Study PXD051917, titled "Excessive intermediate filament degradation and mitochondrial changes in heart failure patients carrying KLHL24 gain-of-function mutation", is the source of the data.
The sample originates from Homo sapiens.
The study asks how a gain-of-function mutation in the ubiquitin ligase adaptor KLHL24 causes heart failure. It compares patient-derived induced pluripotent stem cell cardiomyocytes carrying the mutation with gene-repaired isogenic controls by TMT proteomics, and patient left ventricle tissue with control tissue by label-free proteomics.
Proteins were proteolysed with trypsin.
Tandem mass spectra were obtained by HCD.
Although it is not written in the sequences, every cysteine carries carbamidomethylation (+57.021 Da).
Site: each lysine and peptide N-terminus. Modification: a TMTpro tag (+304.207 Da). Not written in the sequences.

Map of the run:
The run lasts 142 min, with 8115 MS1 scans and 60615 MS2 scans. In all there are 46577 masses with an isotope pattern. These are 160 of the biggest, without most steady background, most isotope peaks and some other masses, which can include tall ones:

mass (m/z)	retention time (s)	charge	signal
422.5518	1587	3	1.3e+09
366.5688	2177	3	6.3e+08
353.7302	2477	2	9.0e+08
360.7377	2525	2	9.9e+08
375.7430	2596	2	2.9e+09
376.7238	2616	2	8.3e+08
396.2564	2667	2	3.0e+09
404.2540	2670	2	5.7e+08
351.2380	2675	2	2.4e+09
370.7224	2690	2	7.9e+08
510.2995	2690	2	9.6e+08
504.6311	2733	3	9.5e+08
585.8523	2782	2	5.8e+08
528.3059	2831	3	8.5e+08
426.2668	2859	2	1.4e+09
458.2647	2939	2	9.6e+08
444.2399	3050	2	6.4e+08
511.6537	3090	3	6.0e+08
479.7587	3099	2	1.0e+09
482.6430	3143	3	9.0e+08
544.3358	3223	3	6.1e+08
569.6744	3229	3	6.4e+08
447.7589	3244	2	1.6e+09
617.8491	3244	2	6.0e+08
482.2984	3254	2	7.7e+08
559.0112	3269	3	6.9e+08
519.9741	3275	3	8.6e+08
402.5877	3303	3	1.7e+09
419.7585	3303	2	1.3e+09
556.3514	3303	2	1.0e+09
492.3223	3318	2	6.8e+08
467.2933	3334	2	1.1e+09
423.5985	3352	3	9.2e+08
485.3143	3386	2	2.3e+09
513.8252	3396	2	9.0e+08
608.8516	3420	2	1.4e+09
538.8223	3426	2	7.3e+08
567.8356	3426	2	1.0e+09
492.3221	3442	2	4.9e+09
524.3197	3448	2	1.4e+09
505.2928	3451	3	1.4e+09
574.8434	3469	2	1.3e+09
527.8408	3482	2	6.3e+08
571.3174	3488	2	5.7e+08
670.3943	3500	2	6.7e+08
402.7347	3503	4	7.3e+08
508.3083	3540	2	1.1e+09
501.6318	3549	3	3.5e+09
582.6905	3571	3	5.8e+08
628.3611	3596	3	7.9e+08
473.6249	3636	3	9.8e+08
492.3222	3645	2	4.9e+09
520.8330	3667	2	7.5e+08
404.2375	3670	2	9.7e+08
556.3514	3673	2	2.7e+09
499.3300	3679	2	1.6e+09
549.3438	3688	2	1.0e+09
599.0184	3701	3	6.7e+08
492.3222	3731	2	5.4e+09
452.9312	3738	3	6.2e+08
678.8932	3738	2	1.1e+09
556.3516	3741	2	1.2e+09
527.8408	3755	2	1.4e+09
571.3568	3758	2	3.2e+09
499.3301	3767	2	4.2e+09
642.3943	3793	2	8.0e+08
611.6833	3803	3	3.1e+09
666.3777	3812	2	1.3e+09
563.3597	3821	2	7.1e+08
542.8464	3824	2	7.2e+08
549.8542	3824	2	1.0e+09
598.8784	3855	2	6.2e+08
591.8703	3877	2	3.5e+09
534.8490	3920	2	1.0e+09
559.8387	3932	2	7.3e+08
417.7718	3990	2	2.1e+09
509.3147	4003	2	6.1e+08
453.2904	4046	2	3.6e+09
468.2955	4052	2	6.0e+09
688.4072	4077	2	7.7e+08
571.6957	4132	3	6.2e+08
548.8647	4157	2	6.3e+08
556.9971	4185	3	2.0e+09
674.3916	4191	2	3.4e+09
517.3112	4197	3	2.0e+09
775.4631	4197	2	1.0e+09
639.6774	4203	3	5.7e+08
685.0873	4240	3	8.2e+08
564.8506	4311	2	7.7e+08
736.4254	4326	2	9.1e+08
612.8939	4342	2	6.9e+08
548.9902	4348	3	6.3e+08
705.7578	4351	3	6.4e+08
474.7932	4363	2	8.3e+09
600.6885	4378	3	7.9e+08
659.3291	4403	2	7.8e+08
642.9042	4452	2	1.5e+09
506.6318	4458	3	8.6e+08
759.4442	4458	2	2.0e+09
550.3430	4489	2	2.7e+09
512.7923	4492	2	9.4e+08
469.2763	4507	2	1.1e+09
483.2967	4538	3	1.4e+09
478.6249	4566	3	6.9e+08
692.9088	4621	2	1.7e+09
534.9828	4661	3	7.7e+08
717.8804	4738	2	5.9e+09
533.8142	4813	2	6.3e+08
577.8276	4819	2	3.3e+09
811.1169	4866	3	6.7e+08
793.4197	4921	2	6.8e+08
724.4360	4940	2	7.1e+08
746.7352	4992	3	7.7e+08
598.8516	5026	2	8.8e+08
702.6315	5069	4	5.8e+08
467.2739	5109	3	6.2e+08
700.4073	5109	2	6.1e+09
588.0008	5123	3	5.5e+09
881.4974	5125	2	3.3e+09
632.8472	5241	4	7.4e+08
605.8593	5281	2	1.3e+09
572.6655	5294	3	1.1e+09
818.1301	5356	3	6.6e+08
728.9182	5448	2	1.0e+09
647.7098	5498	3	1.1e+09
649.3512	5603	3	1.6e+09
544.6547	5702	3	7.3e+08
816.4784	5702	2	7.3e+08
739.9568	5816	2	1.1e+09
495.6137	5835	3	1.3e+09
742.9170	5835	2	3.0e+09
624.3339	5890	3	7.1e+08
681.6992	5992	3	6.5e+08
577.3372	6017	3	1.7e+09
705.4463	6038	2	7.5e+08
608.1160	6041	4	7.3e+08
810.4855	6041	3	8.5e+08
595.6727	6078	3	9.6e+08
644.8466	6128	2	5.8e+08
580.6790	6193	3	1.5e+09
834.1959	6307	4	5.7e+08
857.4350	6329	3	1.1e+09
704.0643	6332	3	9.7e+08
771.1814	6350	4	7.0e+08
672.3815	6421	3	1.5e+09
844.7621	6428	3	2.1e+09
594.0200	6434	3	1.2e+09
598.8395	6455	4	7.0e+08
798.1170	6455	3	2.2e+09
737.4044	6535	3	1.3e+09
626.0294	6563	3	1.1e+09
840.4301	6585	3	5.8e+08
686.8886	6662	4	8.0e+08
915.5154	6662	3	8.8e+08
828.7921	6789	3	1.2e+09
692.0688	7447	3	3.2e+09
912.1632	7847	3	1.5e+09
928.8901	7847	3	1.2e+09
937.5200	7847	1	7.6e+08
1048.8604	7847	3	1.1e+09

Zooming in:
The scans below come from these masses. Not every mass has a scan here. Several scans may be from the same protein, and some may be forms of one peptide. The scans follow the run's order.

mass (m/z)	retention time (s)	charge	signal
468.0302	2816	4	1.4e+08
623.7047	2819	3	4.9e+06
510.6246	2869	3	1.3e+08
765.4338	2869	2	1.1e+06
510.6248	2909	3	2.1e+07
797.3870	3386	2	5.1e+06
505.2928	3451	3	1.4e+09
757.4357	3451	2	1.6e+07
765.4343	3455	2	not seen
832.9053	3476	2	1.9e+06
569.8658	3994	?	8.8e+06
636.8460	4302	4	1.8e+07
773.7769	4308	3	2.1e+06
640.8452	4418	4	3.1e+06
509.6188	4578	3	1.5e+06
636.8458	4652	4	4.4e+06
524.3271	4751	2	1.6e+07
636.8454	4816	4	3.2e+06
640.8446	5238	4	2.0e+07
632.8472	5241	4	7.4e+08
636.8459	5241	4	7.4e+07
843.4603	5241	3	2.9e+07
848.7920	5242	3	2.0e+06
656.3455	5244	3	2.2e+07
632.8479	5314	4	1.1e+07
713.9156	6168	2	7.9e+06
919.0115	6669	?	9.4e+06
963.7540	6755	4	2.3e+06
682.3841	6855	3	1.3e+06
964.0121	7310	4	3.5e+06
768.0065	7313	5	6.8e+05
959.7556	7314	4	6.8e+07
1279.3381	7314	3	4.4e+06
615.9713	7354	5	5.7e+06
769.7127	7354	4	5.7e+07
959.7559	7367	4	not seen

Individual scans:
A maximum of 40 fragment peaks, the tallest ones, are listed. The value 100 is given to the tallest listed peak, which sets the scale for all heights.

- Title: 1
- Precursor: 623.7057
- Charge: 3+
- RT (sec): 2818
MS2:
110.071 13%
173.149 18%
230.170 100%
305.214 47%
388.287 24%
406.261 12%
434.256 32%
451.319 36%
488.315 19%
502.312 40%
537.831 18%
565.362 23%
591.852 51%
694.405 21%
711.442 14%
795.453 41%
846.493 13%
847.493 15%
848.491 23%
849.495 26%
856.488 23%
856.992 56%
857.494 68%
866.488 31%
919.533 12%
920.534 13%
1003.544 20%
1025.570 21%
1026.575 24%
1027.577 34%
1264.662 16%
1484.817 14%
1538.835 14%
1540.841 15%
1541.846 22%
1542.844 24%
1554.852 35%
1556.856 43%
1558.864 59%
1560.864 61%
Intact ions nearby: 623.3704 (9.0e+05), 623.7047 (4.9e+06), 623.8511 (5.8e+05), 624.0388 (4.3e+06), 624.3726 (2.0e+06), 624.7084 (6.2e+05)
Putative peptide: EKHATENK (99%)
Protein: Myosin-7 (MYH7, P12883) (or a close relative)
Identified fragments: y1 at 451.32, y2 at 565.36, y3 at 694.41, y4 at 795.45, y5 at 866.49, y6 at 1003.54, b1 at 434.26, b3(2+) at 502.31, b4(2+) at 537.83, a1 at 406.26, imm. H at 110.07, cleaved tag at 305.21

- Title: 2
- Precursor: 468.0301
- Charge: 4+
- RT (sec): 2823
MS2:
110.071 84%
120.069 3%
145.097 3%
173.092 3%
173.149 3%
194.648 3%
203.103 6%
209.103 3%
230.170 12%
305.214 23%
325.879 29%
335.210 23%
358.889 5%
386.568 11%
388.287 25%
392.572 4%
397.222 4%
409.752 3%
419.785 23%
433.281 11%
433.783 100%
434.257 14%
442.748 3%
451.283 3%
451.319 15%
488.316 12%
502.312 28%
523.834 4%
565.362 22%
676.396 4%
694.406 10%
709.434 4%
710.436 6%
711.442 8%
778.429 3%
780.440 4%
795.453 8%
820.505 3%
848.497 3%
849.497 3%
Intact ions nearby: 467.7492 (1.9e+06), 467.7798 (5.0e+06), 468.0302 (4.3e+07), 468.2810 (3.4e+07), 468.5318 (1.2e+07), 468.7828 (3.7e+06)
The same neutral mass as scan 1, in a different charge state and at about the same time. Shared peaks include that scan's b1, b3(2+), y1, y2, y3 and y4.
Putative peptide: EKHATENK (99%)
Protein: Myosin-7 (MYH7, P12883) (or a close relative)
Identified fragments: y1 at 451.32, y2 at 565.36, y3 at 694.41, y4 at 795.45, b1 at 434.26, b2(2+) at 433.78, b3(2+) at 502.31, b3(3+) at 335.21, b4(3+) at 358.89, b5(3+) at 392.57, y3-H2O at 676.40, y4-NH3 at 778.43, internal AT-CO at 145.10, internal AT at 173.09, internal HA at 209.10, imm. H at 110.07, cleaved tag at 305.21

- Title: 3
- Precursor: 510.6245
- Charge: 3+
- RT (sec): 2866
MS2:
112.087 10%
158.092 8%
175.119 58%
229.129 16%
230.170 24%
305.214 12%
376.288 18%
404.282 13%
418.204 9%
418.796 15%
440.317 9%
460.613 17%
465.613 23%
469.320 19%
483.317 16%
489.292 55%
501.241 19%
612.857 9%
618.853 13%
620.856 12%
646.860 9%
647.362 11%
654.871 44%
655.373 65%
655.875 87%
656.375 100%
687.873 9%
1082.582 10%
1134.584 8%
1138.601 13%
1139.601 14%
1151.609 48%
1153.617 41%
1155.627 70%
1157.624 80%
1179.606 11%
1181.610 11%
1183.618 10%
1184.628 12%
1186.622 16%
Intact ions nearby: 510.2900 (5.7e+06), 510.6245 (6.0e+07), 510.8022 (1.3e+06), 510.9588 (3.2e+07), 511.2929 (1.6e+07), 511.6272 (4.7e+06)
Putative peptide: VKEM[Oxidation]NER (90%)
Protein: Myosin-7 (MYH7, P12883) (or a close relative)
Identified fragments: y1 at 175.12, y3 at 418.20, b1 at 404.28, b2(2+) at 418.80, b3(2+) at 483.32, y1-NH3 at 158.09, y4-CH4SO at 501.24, a1 at 376.29, precursor-CH4SO(3+) at 489.29, imm. R-NH3 at 112.09, cleaved tag at 305.21

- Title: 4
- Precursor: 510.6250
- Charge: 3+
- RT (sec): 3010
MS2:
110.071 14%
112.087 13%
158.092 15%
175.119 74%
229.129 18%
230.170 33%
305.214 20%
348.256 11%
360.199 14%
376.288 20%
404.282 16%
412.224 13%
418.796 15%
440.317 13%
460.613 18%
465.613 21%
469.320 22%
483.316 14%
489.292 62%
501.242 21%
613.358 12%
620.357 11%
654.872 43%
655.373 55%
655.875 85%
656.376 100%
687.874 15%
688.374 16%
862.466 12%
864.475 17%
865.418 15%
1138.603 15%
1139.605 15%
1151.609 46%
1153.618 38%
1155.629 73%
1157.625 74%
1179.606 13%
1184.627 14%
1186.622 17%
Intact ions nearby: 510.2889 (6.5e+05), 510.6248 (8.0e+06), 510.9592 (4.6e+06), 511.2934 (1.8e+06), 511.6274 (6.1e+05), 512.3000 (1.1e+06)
Same precursor as scan 3, but 2 min later. Shared peaks include scan 3's b1, b2(2+), b3(2+) and y1.
Putative peptide: VKEM[Oxidation]NER (90%)
Protein: Myosin-7 (MYH7, P12883) (or a close relative)
Identified fragments: y1 at 175.12, b1 at 404.28, b2(2+) at 418.80, b3(2+) at 483.32, y1-NH3 at 158.09, y4-CH4SO at 501.24, a1 at 376.29, precursor-CH4SO(3+) at 489.29, imm. R-NH3 at 112.09, cleaved tag at 305.21

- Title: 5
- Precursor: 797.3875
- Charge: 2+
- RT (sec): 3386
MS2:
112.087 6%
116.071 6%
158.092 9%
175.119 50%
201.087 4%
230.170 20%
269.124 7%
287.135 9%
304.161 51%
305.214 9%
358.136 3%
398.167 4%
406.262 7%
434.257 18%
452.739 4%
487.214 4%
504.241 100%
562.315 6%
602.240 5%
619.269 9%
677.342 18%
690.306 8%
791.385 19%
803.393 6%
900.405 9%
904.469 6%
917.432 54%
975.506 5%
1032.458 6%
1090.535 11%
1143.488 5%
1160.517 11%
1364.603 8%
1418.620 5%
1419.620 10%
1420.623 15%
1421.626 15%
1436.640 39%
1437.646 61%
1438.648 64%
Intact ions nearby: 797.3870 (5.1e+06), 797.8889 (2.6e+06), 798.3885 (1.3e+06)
Putative peptide: EQDNLADAEER (99%)
Protein: Myosin-7 (MYH7, P12883) (or a close relative)
Identified fragments: y1 at 175.12, y2 at 304.16, y4 at 504.24, y5 at 619.27, y6 at 690.31, y7 at 803.39, y8 at 917.43, y9 at 1032.46, y10 at 1160.52, b1 at 434.26, b2 at 562.32, b3 at 677.34, b4 at 791.39, b5 at 904.47, b6 at 975.51, b7 at 1090.54, y1-NH3 at 158.09, y2-NH3 at 287.14, y4-NH3 at 487.21, y5-NH3 at 602.24, y8-NH3 at 900.41, y10-NH3 at 1143.49, a1 at 406.26, internal AE at 201.09, internal QDN at 358.14, imm. R-NH3 at 112.09, cleaved tag at 305.21

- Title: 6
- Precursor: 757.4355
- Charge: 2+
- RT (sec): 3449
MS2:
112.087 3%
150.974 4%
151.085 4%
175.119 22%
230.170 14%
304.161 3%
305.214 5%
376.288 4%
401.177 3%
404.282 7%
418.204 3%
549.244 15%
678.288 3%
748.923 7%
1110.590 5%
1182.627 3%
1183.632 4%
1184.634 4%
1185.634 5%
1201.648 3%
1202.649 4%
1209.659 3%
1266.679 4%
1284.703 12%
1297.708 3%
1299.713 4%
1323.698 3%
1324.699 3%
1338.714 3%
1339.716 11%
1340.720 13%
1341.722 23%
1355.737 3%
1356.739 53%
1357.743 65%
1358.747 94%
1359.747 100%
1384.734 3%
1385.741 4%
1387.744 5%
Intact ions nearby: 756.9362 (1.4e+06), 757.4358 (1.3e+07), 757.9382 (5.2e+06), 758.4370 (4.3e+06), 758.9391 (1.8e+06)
Relative to scan 3, the neutral mass is about 16.00 Da lighter. The peaks in common include scan 3's b1, y1 and y3.
Putative peptide: VKEMNER (90%)
Protein: Myosin-7 (MYH7, P12883) (or a close relative)
Identified fragments: y1 at 175.12, y2 at 304.16, y3 at 418.20, y4 at 549.24, y5 at 678.29, y6 at 1110.59, b1 at 404.28, y3-NH3 at 401.18, a1 at 376.29, precursor-NH3(2+) at 748.92, imm. R-NH3 at 112.09, cleaved tag at 305.21

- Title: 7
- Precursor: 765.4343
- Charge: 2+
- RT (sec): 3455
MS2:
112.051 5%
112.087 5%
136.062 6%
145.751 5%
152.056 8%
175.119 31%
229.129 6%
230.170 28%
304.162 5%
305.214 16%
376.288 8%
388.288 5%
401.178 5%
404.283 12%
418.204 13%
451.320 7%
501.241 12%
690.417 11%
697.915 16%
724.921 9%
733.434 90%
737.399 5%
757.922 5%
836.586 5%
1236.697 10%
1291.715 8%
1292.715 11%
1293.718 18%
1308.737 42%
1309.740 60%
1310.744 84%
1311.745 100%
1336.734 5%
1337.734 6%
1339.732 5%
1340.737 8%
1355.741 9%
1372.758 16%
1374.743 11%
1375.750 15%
The same neutral mass as scan 3, at another charge, but 10 min later. The peaks in common include that scan's b1, y1 and y3.
Putative peptide: VKEM[Oxidation]NER (90%)
Protein: Myosin-7 (MYH7, P12883) (or a close relative)
Identified fragments: y1 at 175.12, y2 at 304.16, y3 at 418.20, b1 at 404.28, b2 at 836.59, b6 at 1355.74, y3-NH3 at 401.18, y4-CH4SO at 501.24, b6-H2O at 1337.73, a1 at 376.29, precursor-CH4SO(2+) at 733.43, imm. R-NH3 at 112.09, cleaved tag at 305.21

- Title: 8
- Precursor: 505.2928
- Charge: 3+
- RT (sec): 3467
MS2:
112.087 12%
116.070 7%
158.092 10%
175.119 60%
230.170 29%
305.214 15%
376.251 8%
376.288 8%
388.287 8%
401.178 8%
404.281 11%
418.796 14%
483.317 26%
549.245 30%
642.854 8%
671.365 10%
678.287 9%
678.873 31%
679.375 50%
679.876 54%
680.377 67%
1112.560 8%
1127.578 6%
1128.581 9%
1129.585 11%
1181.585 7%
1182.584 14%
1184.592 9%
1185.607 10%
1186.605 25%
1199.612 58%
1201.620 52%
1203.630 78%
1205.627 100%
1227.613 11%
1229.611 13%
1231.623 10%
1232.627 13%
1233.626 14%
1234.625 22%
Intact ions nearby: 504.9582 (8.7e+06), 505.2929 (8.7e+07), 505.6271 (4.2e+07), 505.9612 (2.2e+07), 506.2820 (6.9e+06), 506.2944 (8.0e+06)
Same neutral mass as scan 6, at another charge and at about the same time. Shared peaks include scan 6's b1, y1, y4 and y5.
Putative peptide: VKEMNER (99%)
Protein: Myosin-7 (MYH7, P12883) (or a close relative)
Identified fragments: y1 at 175.12, y4 at 549.25, y5 at 678.29, b1 at 404.28, b2(2+) at 418.80, b3(2+) at 483.32, y1-NH3 at 158.09, y3-NH3 at 401.18, a1 at 376.29, imm. R-NH3 at 112.09, cleaved tag at 305.21

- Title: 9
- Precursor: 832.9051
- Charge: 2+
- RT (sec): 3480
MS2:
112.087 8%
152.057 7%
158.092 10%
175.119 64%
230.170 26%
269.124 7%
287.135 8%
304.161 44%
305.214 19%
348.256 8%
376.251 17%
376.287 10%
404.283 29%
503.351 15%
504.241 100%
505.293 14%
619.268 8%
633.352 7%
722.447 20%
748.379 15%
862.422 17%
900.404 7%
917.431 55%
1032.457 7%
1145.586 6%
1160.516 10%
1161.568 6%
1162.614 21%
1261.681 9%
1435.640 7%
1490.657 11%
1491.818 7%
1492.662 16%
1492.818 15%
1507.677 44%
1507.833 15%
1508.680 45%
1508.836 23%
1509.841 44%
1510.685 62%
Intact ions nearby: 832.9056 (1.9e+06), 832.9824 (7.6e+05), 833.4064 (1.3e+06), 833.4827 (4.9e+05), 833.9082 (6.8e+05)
Compared with scan 5, this peptide measures about 71.04 Da heavier. Shared peaks include that scan's y1, y2, y4, y5, y8, y9 and y10. Shifted by that mass: that scan's b1 to 505.29 (b2 here), b2 to 633.35 (b3 here), b3 to 748.38 (b4 here), b4 to 862.42 (b5 here), b7 to 1161.57 (b8 here).
Putative peptide: AEQDNLADAEER (99%)
Protein: Myosin-7 (MYH7, P12883) (or a close relative)
Identified fragments: y1 at 175.12, y2 at 304.16, y4 at 504.24, y5 at 619.27, y8 at 917.43, y9 at 1032.46, y10 at 1160.52, b1 at 376.25, b2 at 505.29, b3 at 633.35, b4 at 748.38, b5 at 862.42, b8 at 1161.57, y1-NH3 at 158.09, y2-NH3 at 287.14, y8-NH3 at 900.40, a1 at 348.26, imm. R-NH3 at 112.09, cleaved tag at 305.21

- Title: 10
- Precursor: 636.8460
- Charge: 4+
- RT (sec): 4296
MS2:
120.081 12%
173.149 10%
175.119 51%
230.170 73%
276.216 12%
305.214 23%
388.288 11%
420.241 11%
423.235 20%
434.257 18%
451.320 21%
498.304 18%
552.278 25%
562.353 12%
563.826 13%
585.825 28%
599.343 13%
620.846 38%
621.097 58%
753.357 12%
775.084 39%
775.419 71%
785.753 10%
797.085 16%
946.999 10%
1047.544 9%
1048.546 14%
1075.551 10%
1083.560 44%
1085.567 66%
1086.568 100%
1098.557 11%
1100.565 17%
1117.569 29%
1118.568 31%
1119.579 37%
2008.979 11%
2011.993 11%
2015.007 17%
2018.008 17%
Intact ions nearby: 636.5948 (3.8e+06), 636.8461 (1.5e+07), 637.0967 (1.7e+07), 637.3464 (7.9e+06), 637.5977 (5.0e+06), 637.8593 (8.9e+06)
Putative peptide: EKEMASM[Oxidation]KEEFTR (99%)
Protein: Myosin-7 (MYH7, P12883)
Identified fragments: y1 at 175.12, y3 at 423.24, y4 at 552.28, b1 at 434.26, b3(2+) at 498.30, b4(2+) at 563.83, b5(2+) at 599.34, y12-NH3(2+) at 1047.54, precursor-CH4SO(4+) at 620.85, imm. F at 120.08, cleaved tag at 305.21, precursor-CH4SO(4+)+i at 621.10

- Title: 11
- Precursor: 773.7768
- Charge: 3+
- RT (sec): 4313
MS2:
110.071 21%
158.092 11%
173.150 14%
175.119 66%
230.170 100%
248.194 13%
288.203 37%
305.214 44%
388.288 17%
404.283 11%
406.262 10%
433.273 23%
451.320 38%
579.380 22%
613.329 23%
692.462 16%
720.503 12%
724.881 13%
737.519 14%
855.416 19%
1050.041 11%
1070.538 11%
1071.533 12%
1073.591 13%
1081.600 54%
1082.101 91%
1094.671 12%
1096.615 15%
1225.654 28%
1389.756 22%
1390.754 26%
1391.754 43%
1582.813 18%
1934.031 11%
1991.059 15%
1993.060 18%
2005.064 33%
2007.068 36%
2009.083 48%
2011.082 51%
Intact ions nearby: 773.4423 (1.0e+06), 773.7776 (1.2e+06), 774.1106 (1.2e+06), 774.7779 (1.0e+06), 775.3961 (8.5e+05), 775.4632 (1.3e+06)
Putative peptide: KLEDECSELKR (99%)
Protein: Myosin-7 (MYH7, P12883)
Identified fragments: y1 at 175.12, y3 at 720.50, y6 at 1096.62, y7 at 1225.65, y7(2+) at 613.33, y10 at 1582.81, b1 at 737.52, b4 at 1094.67, y1-NH3 at 158.09, cleaved tag at 305.21

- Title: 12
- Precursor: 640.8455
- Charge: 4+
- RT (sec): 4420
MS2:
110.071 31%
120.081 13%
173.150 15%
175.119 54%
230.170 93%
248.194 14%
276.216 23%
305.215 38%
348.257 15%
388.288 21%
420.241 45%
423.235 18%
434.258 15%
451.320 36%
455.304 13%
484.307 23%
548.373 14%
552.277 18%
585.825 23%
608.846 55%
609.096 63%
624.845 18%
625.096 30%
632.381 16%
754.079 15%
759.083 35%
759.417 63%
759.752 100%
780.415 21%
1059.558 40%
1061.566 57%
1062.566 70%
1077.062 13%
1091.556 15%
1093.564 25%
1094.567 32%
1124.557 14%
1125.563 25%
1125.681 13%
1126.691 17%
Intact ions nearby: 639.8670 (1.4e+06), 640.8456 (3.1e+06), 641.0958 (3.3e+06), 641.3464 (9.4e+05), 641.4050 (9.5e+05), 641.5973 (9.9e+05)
Compared with scan 10, the neutral mass is about 16.00 Da heavier. Shared peaks include scan 10's b1, y1, y3 and y4.
Putative peptide: EKEM[Oxidation]ASM[Oxidation]KEEFTR (90%)
Protein: Myosin-7 (MYH7, P12883)
Identified fragments: y1 at 175.12, y3 at 423.24, y4 at 552.28, b1 at 434.26, precursor-CH4SO(4+) at 624.85, imm. F at 120.08, cleaved tag at 305.22, precursor-CH4SO(4+)+i at 625.10

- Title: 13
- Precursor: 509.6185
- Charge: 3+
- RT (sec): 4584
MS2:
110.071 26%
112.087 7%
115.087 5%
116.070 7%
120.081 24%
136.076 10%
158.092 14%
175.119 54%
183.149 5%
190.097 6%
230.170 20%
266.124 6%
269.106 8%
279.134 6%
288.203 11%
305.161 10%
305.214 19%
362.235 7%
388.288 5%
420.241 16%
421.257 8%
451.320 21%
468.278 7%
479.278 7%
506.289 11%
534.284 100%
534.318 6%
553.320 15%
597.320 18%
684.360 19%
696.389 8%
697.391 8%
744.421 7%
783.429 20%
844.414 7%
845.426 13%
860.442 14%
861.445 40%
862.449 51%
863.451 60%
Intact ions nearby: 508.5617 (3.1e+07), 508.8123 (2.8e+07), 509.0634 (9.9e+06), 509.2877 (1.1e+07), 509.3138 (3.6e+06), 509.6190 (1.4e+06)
Putative peptide: DNPLVMHQLR (99%)
Protein: Myosin-7 (MYH7, P12883) (or a close relative)
Identified fragments: y1 at 175.12, y2 at 288.20, y4 at 553.32, y5 at 684.36, y6 at 783.43, b1 at 420.24, b2 at 534.28, b4 at 744.42, y1-NH3 at 158.09, a2 at 506.29, internal HQ at 266.12, internal MH at 269.11, imm. H at 110.07, imm. R-NH3 at 112.09, cleaved tag at 305.21

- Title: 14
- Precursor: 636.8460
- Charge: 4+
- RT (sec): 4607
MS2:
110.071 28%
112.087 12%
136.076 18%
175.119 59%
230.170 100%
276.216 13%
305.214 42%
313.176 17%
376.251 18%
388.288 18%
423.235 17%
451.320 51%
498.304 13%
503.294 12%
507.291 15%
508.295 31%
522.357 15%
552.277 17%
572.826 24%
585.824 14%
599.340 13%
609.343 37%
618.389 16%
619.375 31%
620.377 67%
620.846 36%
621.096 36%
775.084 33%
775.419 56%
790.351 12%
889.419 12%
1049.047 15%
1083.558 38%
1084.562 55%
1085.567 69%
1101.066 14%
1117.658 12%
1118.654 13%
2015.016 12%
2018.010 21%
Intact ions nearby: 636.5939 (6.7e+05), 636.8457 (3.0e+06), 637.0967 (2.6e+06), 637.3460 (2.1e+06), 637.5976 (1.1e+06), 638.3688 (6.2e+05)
Same precursor as scan 10, but 5 min later. Shared peaks include scan 10's b3(2+), b5(2+), y1, y3 and y4.
Putative peptide: EKEMASM[Oxidation]KEEFTR (80%); or EKEM[Oxidation]ASMKEEFTR (10%)
Localization is not certain.
Protein: Myosin-7 (MYH7, P12883)
Identified fragments, taking the likeliest candidate: y1 at 175.12, y3 at 423.24, y4 at 552.28, b3(2+) at 498.30, b5(2+) at 599.34, precursor-CH4SO(4+) at 620.85, imm. R-NH3 at 112.09, cleaved tag at 305.21, precursor-CH4SO(4+)+i at 621.10

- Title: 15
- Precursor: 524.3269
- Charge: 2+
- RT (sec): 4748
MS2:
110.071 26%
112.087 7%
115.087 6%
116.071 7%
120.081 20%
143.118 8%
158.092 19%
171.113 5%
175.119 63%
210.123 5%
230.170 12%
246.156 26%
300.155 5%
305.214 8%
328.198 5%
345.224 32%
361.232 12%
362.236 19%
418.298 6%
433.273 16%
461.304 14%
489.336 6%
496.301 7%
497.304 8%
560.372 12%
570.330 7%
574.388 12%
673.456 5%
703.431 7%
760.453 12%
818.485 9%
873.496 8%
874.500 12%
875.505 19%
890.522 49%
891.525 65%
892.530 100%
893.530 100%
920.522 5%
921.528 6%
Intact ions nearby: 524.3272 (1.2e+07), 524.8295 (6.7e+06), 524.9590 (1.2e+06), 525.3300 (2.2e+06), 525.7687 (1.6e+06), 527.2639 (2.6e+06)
Putative peptide: GVLEGIR (90%); or GVLEGLR (5%)
The I/L forms fit the peaks equally well.
Protein: Myosin-7 (MYH7, P12883) (or a close relative)
Identified fragments, taking the likeliest candidate: y1 at 175.12, y3 at 345.22, b1 at 362.24, b2 at 461.30, b3 at 574.39, b4 at 703.43, b5 at 760.45, y1-NH3 at 158.09, y3-NH3 at 328.20, y5-NH3 at 570.33, internal LEG at 300.16, imm. R-NH3 at 112.09, cleaved tag at 305.21

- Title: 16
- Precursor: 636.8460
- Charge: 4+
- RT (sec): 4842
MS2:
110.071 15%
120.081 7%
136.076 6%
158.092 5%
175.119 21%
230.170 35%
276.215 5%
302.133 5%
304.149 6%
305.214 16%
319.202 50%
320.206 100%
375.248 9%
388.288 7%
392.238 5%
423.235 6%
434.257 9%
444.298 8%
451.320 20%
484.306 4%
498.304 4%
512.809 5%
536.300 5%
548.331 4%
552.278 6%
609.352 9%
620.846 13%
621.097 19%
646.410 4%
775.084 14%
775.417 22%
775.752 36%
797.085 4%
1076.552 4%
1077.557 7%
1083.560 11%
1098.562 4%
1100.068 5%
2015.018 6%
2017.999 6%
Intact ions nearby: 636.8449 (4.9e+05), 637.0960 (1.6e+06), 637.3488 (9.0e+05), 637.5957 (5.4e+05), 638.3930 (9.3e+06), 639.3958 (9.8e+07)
Putative peptide: EKEMASM[Oxidation]KEEFTR (45%); or EKEM[Oxidation]ASMKEEFTR (40%)
Localization is not certain.
Protein: Myosin-7 (MYH7, P12883)
Identified fragments, taking the likeliest candidate: y1 at 175.12, y3 at 423.24, y4 at 552.28, b1 at 434.26, b3(2+) at 498.30, y1-NH3 at 158.09, precursor-CH4SO(4+) at 620.85, imm. F at 120.08, cleaved tag at 305.21, precursor-CH4SO(4+)+i at 621.10

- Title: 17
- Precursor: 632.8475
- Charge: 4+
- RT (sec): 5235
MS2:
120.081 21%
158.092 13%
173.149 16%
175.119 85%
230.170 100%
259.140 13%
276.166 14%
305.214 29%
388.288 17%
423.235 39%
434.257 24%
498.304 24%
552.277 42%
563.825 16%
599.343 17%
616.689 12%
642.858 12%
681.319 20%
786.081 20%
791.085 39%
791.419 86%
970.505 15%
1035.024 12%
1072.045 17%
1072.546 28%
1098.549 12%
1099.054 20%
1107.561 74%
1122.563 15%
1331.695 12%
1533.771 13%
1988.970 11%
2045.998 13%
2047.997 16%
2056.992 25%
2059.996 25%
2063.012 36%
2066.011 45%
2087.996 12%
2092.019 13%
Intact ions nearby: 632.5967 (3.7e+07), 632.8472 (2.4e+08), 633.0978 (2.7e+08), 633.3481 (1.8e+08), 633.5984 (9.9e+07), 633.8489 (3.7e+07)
Relative to scan 10, this peptide measures about 15.99 Da lighter. Shared peaks include scan 10's b1, b3(2+), b4(2+), b5(2+), y1, y3 and y4.
Putative peptide: EKEMASMKEEFTR (99%)
Protein: Myosin-7 (MYH7, P12883)
Identified fragments: y1 at 175.12, y2 at 276.17, y3 at 423.24, y4 at 552.28, y5 at 681.32, y8 at 1331.70, y10 at 1533.77, b1 at 434.26, b3(2+) at 498.30, b4(2+) at 563.83, b5(2+) at 599.34, b6(2+) at 642.86, b8(3+) at 616.69, y1-NH3 at 158.09, y2-NH3 at 259.14, imm. F at 120.08, cleaved tag at 305.21

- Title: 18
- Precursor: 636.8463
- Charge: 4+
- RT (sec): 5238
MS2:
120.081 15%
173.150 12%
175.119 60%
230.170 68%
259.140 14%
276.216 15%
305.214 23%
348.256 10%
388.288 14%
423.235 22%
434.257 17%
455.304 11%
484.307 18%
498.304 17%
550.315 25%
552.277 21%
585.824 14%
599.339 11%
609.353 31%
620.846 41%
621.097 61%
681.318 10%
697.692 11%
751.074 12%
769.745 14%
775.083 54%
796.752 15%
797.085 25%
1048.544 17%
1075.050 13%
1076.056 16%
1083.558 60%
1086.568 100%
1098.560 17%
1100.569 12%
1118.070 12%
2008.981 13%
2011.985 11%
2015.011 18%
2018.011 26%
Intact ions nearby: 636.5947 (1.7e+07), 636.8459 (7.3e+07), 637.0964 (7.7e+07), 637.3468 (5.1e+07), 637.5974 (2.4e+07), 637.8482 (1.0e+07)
The same precursor as scan 10, but 16 min later. The peaks in common include scan 10's b1, b3(2+), b5(2+), y1, y3 and y4.
Putative peptide: EKEMASM[Oxidation]KEEFTR (85%); or EKEM[Oxidation]ASMKEEFTR (10%)
Localization is not certain.
Protein: Myosin-7 (MYH7, P12883)
Identified fragments, taking the likeliest candidate: y1 at 175.12, y3 at 423.24, y4 at 552.28, y5 at 681.32, b1 at 434.26, b3(2+) at 498.30, b5(2+) at 599.34, y2-NH3 at 259.14, precursor-CH4SO(4+) at 620.85, imm. F at 120.08, cleaved tag at 305.21, precursor-CH4SO(4+)+i at 621.10

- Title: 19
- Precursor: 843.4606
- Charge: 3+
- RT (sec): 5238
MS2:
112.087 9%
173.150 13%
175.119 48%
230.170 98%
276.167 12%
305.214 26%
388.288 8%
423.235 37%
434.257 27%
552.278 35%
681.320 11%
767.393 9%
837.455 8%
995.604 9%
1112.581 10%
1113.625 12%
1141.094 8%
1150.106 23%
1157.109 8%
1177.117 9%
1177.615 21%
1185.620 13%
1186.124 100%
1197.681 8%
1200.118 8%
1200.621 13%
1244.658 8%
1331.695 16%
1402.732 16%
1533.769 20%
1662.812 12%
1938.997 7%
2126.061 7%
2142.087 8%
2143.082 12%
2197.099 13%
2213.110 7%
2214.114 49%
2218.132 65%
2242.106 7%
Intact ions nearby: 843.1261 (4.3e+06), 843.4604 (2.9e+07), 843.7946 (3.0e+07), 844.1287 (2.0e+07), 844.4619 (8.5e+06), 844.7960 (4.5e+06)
Same neutral mass as scan 17, at another charge and at about the same time. The peaks in common include that scan's b1, y1, y2, y3, y4, y5, y8 and y10.
Putative peptide: EKEMASMKEEFTR (99%)
Protein: Myosin-7 (MYH7, P12883)
Identified fragments: y1 at 175.12, y2 at 276.17, y3 at 423.24, y4 at 552.28, y5 at 681.32, y6 at 1113.63, y7 at 1244.66, y8 at 1331.70, y9 at 1402.73, y10 at 1533.77, y10(2+) at 767.39, y11 at 1662.81, b1 at 434.26, b3 at 995.60, b5 at 1197.68, precursor-H2O(3+) at 837.46, imm. R-NH3 at 112.09, cleaved tag at 305.21

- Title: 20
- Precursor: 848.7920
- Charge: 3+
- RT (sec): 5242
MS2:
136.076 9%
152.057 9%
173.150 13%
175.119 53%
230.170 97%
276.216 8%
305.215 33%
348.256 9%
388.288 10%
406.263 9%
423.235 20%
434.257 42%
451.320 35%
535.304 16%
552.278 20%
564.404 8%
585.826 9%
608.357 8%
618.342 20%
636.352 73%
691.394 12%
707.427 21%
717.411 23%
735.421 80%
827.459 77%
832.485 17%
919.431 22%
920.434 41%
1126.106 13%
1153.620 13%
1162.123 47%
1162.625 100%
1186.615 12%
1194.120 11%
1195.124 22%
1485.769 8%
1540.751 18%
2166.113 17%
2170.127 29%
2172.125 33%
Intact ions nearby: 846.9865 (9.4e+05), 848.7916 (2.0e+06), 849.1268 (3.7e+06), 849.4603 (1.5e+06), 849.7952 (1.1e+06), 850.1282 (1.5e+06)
Putative peptide: EKEM[Oxidation]ASMKEEFTR (45%); or EKEMASM[Oxidation]KEEFTR (40%)
Localization is not certain.
Protein: Myosin-7 (MYH7, P12883)
Identified fragments, taking the likeliest candidate: y1 at 175.12, y3 at 423.24, y4 at 552.28, b1 at 434.26, y10-CH4SO at 1485.77, b11-H2O(2+) at 1126.11, a1 at 406.26, precursor-CH4SO(3+) at 827.46, cleaved tag at 305.22

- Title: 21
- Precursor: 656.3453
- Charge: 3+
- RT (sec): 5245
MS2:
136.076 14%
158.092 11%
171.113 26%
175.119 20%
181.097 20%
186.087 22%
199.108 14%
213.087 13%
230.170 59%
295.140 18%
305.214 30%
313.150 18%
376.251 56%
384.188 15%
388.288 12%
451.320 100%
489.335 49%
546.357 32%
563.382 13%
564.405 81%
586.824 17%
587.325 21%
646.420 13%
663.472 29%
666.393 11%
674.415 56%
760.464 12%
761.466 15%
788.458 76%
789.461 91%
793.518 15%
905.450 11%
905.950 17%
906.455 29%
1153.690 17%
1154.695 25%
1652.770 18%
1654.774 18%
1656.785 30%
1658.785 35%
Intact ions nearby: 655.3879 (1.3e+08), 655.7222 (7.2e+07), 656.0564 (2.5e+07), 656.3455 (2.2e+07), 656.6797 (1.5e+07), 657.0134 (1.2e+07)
Putative peptide: EMASMKEEFTR (60%); or another sequence or form (40%)
Protein: Myosin-7 (MYH7, P12883), if the peptide is right
Identified fragments: y1 at 175.12, y1-NH3 at 158.09, cleaved tag at 305.21

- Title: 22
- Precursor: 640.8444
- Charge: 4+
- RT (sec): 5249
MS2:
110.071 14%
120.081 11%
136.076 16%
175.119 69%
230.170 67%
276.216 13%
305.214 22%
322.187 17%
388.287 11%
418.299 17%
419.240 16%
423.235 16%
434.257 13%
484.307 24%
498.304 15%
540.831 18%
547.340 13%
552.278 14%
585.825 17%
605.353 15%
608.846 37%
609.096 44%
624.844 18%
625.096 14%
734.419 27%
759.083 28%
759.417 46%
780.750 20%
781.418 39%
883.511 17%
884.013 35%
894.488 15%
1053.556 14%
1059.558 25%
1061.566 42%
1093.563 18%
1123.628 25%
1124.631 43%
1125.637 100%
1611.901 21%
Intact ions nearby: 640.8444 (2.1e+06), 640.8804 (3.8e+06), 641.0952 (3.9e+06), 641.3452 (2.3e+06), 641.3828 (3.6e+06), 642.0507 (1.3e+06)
The same precursor as scan 12, but 14 min later. Shared peaks include that scan's b1, y1, y3 and y4.
Putative peptide: EKEM[Oxidation]ASM[Oxidation]KEEFTR (90%)
Protein: Myosin-7 (MYH7, P12883)
Identified fragments: y1 at 175.12, y3 at 423.24, y4 at 552.28, b1 at 434.26, b3(2+) at 498.30, b4-H2O at 1124.63, precursor-CH4SO(4+) at 624.84, imm. F at 120.08, cleaved tag at 305.21, precursor-CH4SO(4+)+i at 625.10

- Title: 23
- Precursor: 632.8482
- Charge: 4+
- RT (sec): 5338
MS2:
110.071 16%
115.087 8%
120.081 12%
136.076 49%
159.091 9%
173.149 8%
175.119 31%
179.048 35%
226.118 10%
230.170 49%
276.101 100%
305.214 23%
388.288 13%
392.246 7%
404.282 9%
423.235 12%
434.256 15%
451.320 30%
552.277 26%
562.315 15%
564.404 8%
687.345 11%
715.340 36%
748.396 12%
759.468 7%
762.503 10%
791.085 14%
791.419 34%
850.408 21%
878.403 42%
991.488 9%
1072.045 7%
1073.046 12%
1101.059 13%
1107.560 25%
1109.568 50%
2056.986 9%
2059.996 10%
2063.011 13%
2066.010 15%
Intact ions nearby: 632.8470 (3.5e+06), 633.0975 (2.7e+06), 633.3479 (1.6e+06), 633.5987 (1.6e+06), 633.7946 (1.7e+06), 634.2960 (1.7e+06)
Same precursor as scan 17, but 2 min later. Shared peaks include that scan's b1, y1, y3 and y4.
Putative peptide: EKEMASMKEEFTR (90%)
Protein: Myosin-7 (MYH7, P12883)
Identified fragments: y1 at 175.12, y3 at 423.24, y4 at 552.28, b1 at 434.26, imm. F at 120.08, cleaved tag at 305.21

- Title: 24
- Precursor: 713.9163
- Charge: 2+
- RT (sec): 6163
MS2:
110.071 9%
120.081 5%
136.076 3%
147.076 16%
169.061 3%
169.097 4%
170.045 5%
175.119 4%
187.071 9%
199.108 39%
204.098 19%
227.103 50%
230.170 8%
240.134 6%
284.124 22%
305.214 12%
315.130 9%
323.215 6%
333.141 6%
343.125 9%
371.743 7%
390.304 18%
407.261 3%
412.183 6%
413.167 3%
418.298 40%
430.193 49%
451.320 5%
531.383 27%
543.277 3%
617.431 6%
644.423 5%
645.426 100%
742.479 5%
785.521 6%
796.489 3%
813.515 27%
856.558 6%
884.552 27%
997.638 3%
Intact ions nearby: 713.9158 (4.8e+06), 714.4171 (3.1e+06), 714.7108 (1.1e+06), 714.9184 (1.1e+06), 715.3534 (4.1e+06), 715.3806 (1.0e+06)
Putative peptide: ILNPAAIPEGQ (99%)
Protein: Myosin-7 (MYH7, P12883)
Identified fragments: y1 at 147.08, y2 at 204.10, y3 at 333.14, y4 at 430.19, y5 at 543.28, b1 at 418.30, b2 at 531.38, b3 at 645.43, b4 at 742.48, b5 at 813.52, b6 at 884.55, b7 at 997.64, y2-NH3 at 187.07, y3-H2O at 315.13, y4-H2O at 412.18, y4-NH3 at 413.17, b5-NH3 at 796.49, a1 at 390.30, a3 at 617.43, a5 at 785.52, a6 at 856.56, internal PA at 169.10, internal PE-CO at 199.11, internal PE at 227.10, internal PAA at 240.13, internal PEG at 284.12, cleaved tag at 305.21

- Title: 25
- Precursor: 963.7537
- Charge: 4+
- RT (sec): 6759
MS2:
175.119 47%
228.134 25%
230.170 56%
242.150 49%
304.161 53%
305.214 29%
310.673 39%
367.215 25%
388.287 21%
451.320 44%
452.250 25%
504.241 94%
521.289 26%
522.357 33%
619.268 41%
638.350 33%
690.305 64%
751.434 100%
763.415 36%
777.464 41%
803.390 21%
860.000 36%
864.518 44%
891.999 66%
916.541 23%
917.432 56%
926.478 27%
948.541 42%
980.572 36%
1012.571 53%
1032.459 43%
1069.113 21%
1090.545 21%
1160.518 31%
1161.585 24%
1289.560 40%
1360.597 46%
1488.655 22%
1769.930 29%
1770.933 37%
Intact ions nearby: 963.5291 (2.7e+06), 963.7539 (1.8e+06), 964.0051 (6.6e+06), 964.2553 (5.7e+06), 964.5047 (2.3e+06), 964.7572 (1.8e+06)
Compared with scan 9, the neutral mass is about 2187.19 Da heavier. The peaks in common include scan 9's y1, y2, y4, y5, y8, y9 and y10.
Putative peptide: M[Oxidation]VSLLQEKNDLQLQVQAEQDNLADAEER (99%)
Protein: Myosin-7 (MYH7, P12883)
Identified fragments: y1 at 175.12, y2 at 304.16, y4 at 504.24, y5 at 619.27, y6 at 690.31, y7 at 803.39, y8 at 917.43, y9 at 1032.46, y10 at 1160.52, y11 at 1289.56, y12 at 1360.60, y13 at 1488.66, b1 at 452.25, b3 at 638.35, b4 at 751.43, b5 at 864.52, b8(2+) at 777.46, b10(2+) at 892.00, b11(2+) at 948.54, b12(2+) at 1012.57, b13(2+) at 1069.11, internal QV at 228.13, internal LQ at 242.15, cleaved tag at 305.21

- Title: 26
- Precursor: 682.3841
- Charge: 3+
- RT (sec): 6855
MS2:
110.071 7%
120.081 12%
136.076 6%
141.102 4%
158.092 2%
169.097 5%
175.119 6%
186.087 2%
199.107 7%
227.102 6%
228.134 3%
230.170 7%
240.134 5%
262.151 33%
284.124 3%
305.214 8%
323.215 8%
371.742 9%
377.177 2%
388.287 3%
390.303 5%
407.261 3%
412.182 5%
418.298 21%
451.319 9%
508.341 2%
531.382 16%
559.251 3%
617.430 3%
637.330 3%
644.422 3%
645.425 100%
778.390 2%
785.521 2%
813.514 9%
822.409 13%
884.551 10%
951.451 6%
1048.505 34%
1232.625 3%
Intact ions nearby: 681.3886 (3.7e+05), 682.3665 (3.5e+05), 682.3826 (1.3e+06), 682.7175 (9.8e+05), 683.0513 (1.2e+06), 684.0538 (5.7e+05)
Compared with scan 24, this peptide measures about 618.31 Da heavier. The peaks in common include that scan's b1, b2, b3, b5 and b6. Shifted by that mass: scan 24's y2 to 822.41 (y7 here), y3 to 951.45 (y8 here), y4 to 1048.51 (y9 here).
Putative peptide: ILNPAAIPEGQFIDSR (99%)
Protein: Myosin-7 (MYH7, P12883)
Identified fragments: y1 at 175.12, y2 at 262.15, y3 at 377.18, y5 at 637.33, y7 at 822.41, y8 at 951.45, y9 at 1048.51, y11 at 1232.63, b1 at 418.30, b2 at 531.38, b3 at 645.43, b5 at 813.51, b6 at 884.55, y1-NH3 at 158.09, a1 at 390.30, a3 at 617.43, a5 at 785.52, internal PA-CO at 141.10, internal PA at 169.10, internal GQ at 186.09, internal PE-CO at 199.11, internal PE at 227.10, internal LN at 228.13, internal PAA at 240.13, internal PEG at 284.12, internal PEGQ at 412.18, internal PEGQF at 559.25, imm. F at 120.08, cleaved tag at 305.21

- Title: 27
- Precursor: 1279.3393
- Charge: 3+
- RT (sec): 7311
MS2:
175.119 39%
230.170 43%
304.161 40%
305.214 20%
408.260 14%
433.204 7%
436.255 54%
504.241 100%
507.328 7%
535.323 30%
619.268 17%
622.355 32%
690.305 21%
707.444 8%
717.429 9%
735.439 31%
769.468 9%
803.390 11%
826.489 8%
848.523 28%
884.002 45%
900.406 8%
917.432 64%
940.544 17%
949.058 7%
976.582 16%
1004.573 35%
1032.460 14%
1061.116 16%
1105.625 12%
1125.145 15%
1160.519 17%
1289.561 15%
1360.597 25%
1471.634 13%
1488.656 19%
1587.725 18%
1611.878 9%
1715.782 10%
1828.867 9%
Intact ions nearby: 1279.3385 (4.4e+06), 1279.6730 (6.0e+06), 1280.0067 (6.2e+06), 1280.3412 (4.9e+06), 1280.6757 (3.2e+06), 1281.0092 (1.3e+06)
Compared with scan 25, this peptide measures about 15.99 Da lighter. Shared peaks include scan 25's y6, y7, y8, y9, y10, y11, y12 and y13. Moved by the same mass, divided by the ion's charge: that scan's b1 to 436.26, b3 to 622.36, b4 to 735.44, b5 to 848.52, b8(2+) to 769.47.
Putative peptide: MVSLLQEKNDLQLQVQAEQDNLADAEER (99%)
Protein: Myosin-7 (MYH7, P12883)
Identified fragments: y1 at 175.12, y2 at 304.16, y3 at 433.20, y4 at 504.24, y5 at 619.27, y6 at 690.31, y7 at 803.39, y8 at 917.43, y9 at 1032.46, y10 at 1160.52, y11 at 1289.56, y12 at 1360.60, y13 at 1488.66, y14 at 1587.73, y15 at 1715.78, y16 at 1828.87, b1 at 436.26, b2 at 535.32, b3 at 622.36, b4 at 735.44, b5 at 848.52, b6 at 976.58, b7 at 1105.63, b8(2+) at 769.47, b9(2+) at 826.49, b10(2+) at 884.00, b11(2+) at 940.54, b12(2+) at 1004.57, b13(2+) at 1061.12, b14(2+) at 1125.15, y8-NH3 at 900.41, y13-NH3 at 1471.63, b4-H2O at 717.43, a1 at 408.26, a2 at 507.33, a4 at 707.44, cleaved tag at 305.21

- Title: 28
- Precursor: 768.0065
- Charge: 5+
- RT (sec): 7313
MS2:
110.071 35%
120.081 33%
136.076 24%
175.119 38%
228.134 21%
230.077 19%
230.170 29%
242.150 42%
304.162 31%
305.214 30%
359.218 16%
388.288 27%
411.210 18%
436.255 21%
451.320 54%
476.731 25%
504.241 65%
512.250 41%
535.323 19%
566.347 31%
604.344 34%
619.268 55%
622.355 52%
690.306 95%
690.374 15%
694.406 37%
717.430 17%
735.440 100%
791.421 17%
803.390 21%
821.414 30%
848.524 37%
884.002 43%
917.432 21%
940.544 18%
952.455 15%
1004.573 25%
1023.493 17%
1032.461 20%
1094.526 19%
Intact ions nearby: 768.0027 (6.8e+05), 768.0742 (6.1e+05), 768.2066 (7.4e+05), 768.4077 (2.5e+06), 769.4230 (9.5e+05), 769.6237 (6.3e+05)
The same neutral mass as scan 27, in a different charge state and at about the same time. The peaks in common include that scan's y1, y2, y4, y5, y6, y7, y8 and y9.
Putative peptide: MVSLLQEKNDLQLQVQAEQDNLADAEER (99%)
Protein: Myosin-7 (MYH7, P12883)
Identified fragments: y1 at 175.12, y2 at 304.16, y4 at 504.24, y5 at 619.27, y6 at 690.31, y7 at 803.39, y8 at 917.43, y9 at 1032.46, b1 at 436.26, b2 at 535.32, b3 at 622.36, b4 at 735.44, b5 at 848.52, b10(2+) at 884.00, b11(2+) at 940.54, b12(2+) at 1004.57, b3-H2O at 604.34, b4-H2O at 717.43, internal QV at 228.13, internal ND at 230.08, internal LQ at 242.15, internal EKND at 791.42, cleaved tag at 305.21

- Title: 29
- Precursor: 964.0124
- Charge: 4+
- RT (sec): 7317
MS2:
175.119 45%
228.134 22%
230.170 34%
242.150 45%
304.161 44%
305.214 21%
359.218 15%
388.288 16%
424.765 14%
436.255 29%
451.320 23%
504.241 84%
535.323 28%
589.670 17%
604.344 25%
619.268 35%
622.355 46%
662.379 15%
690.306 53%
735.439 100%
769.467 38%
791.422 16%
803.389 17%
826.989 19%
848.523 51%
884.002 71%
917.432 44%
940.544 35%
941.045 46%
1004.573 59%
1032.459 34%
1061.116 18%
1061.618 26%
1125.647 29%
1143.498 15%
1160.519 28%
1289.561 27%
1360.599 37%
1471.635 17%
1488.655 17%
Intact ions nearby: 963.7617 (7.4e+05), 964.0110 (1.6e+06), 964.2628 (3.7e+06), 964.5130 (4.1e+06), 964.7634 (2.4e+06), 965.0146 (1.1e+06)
Putative peptide: M[Oxidation]VSLLQEKNDLQLQVQAEQDNLADAEER picked at isotope +1 (80%); or M[Oxidation]VSLLQEKN[Deamidated]DLQLQVQAEQDNLADAEER (5%); or another sequence or form (15%)
The extra dalton could be deamidation or an isotope peak.
Protein: Myosin-7 (MYH7, P12883)
Identified fragments, taking the likeliest candidate: y1 at 175.12, y2 at 304.16, y4 at 504.24, y5 at 619.27, y6 at 690.31, y7 at 803.39, y8 at 917.43, y9 at 1032.46, y10 at 1160.52, y11 at 1289.56, y12 at 1360.60, y13 at 1488.66, y10-NH3 at 1143.50, y13-NH3 at 1471.64, internal KND at 662.38, internal EKND at 791.42, cleaved tag at 305.21

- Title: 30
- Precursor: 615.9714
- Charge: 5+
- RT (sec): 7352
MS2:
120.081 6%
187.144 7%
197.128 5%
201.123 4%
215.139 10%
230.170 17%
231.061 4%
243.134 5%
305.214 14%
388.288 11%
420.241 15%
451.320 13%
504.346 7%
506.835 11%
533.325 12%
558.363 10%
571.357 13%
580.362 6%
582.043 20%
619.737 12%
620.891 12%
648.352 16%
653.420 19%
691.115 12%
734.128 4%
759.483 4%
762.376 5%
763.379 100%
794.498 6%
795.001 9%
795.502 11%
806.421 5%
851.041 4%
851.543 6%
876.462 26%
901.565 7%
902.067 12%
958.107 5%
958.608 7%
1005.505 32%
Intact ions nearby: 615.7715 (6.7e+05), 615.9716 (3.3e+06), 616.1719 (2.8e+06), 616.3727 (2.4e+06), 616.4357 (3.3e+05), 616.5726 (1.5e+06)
Putative peptide: DIDDLELTLAKVEKEK (99%)
Protein: Myosin-7 (MYH7, P12883) (or a close relative)
Identified fragments: y1 at 451.32, y2 at 580.36, y3(2+) at 506.84, y4(2+) at 571.36, y5(2+) at 620.89, y6(3+) at 558.36, y7(3+) at 582.04, y8(3+) at 619.74, y9(3+) at 653.42, y10(3+) at 691.12, y11(3+) at 734.13, b1 at 420.24, b2 at 533.33, b3 at 648.35, b4 at 763.38, b5 at 876.46, b6 at 1005.51, internal LT-CO at 187.14, internal LT-H2O at 197.13, internal LT at 215.14, internal DD at 231.06, internal LE at 243.13, internal AK at 504.35, cleaved tag at 305.21

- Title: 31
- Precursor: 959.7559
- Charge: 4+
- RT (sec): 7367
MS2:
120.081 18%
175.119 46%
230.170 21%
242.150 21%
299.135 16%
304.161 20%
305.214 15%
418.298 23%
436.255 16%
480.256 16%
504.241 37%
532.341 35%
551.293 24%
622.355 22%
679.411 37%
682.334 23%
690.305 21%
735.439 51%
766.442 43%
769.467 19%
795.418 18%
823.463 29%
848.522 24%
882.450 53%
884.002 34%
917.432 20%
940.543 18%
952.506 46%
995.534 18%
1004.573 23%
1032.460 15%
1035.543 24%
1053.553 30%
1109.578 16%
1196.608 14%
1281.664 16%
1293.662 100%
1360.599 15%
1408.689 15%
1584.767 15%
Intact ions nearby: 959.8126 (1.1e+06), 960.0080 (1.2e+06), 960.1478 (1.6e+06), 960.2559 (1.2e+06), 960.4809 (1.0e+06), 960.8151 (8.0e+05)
Same neutral mass as scan 27, in a different charge state. Recurring here: that scan's b12(2+), y1, y2, y4, y6, y8, y9 and y12.
Putative peptide: MVSLLQEKNDLQLQVQAEQDNLADAEER (99%)
Protein: Myosin-7 (MYH7, P12883)
Identified fragments: y1 at 175.12, y2 at 304.16, y4 at 504.24, y6 at 690.31, y8 at 917.43, y9 at 1032.46, y12 at 1360.60, b1 at 436.26, b3 at 622.36, b4 at 735.44, b5 at 848.52, b8(2+) at 769.47, b10(2+) at 884.00, b11(2+) at 940.54, b12(2+) at 1004.57, cleaved tag at 305.21
Probable second peptide in the scan: LNFSGETLDSTDPSNLSLMAYAAR, 3+, precursor 959.81. Ions: y4 at 480.26, b2 at 532.34, y5 at 551.29, b3 at 679.41, y6 at 682.33, b4 at 766.44, y7 at 795.42, b5 at 823.46, y8 at 882.45, b6 at 952.51, y9 at 995.53, b7 at 1053.55, y10 at 1109.58, y11 at 1196.61, b9 at 1281.66, y12 at 1293.66, y13 at 1408.69, b12 at 1584.77

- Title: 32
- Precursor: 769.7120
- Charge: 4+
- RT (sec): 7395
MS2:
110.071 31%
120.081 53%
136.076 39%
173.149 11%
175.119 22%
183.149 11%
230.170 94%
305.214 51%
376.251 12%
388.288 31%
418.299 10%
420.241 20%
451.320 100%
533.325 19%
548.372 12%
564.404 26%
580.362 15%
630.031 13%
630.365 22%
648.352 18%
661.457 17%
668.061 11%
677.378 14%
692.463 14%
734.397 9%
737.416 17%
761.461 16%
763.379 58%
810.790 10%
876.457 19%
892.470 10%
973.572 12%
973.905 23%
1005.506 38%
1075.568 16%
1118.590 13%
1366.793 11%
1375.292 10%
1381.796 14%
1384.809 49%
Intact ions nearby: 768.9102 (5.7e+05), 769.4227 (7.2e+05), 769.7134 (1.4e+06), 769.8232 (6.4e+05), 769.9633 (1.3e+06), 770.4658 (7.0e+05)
The same neutral mass as scan 30, in a different charge state. The peaks in common include scan 30's b1, b2, b3, b4, b5, b6, y1 and y2.
Putative peptide: DIDDLELTLAKVEKEK (99%)
Protein: Myosin-7 (MYH7, P12883) (or a close relative)
Identified fragments: y1 at 451.32, y2 at 580.36, b1 at 420.24, b2 at 533.33, b3 at 648.35, b4 at 763.38, b5 at 876.46, b6 at 1005.51, b7 at 1118.59, cleaved tag at 305.21

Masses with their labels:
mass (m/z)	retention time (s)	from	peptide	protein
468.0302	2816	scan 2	EKHATENK	MYH7 (or a close relative)
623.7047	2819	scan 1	EKHATENK	MYH7 (or a close relative)
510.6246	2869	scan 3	VKEM[Oxidation]NER	MYH7 (or a close relative)
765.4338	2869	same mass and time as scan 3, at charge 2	VKEM[Oxidation]NER	MYH7 (or a close relative)
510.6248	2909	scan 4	VKEM[Oxidation]NER	MYH7 (or a close relative)
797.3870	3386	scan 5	EQDNLADAEER	MYH7 (or a close relative)
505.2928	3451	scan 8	VKEMNER	MYH7 (or a close relative)
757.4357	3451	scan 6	VKEMNER	MYH7 (or a close relative)
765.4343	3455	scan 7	VKEM[Oxidation]NER	MYH7 (or a close relative)
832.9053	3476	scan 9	AEQDNLADAEER	MYH7 (or a close relative)
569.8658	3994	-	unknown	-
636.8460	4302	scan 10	EKEMASM[Oxidation]KEEFTR	MYH7
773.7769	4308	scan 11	KLEDECSELKR	MYH7
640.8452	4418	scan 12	EKEM[Oxidation]ASM[Oxidation]KEEFTR	MYH7
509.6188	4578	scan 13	DNPLVMHQLR	MYH7 (or a close relative)
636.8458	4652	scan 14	EKEMASM[Oxidation]KEEFTR (site uncertain)	MYH7
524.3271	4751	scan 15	GVLEGIR	MYH7 (or a close relative)
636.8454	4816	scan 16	EKEMASM[Oxidation]KEEFTR (site uncertain)	MYH7
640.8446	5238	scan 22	EKEM[Oxidation]ASM[Oxidation]KEEFTR	MYH7
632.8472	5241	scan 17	EKEMASMKEEFTR	MYH7
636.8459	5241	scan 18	EKEMASM[Oxidation]KEEFTR (site uncertain)	MYH7
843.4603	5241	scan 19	EKEMASMKEEFTR	MYH7
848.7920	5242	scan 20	EKEM[Oxidation]ASMKEEFTR (site uncertain)	MYH7
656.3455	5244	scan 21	EMASMKEEFTR (uncertain)	MYH7, if the peptide is right
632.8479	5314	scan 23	EKEMASMKEEFTR	MYH7
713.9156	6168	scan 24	ILNPAAIPEGQ	MYH7
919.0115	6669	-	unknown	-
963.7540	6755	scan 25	M[Oxidation]VSLLQEKNDLQLQVQAEQDNLADAEER	MYH7
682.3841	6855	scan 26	ILNPAAIPEGQFIDSR	MYH7
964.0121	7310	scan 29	M[Oxidation]VSLLQEKNDLQLQVQAEQDNLADAEER picked at isotope +1 (uncertain)	MYH7
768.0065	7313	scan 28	MVSLLQEKNDLQLQVQAEQDNLADAEER	MYH7
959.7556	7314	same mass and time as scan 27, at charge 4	MVSLLQEKNDLQLQVQAEQDNLADAEER	MYH7
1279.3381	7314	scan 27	MVSLLQEKNDLQLQVQAEQDNLADAEER	MYH7
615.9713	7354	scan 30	DIDDLELTLAKVEKEK	MYH7 (or a close relative)
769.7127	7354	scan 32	DIDDLELTLAKVEKEK	MYH7 (or a close relative)
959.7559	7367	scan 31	MVSLLQEKNDLQLQVQAEQDNLADAEER	MYH7

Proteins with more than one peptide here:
- Scans 1, 2, 3, 4, 5, 6, 7, 8, 9, 10, 11, 12, 13, 14, 15, 16, 17, 18, 19, 20, 22, 23, 24, 25, 26, 27, 28, 29, 30, 31 and 32: 12 peptides of Myosin-7 (MYH7, P12883). These scans cover residues 685-694, 697-703, 724-739, 846-858, 877-904, 919-925 and 942-974 of its 1935 residues. 7 of the peptides could also come from a close relative. Scan 21 may belong here too.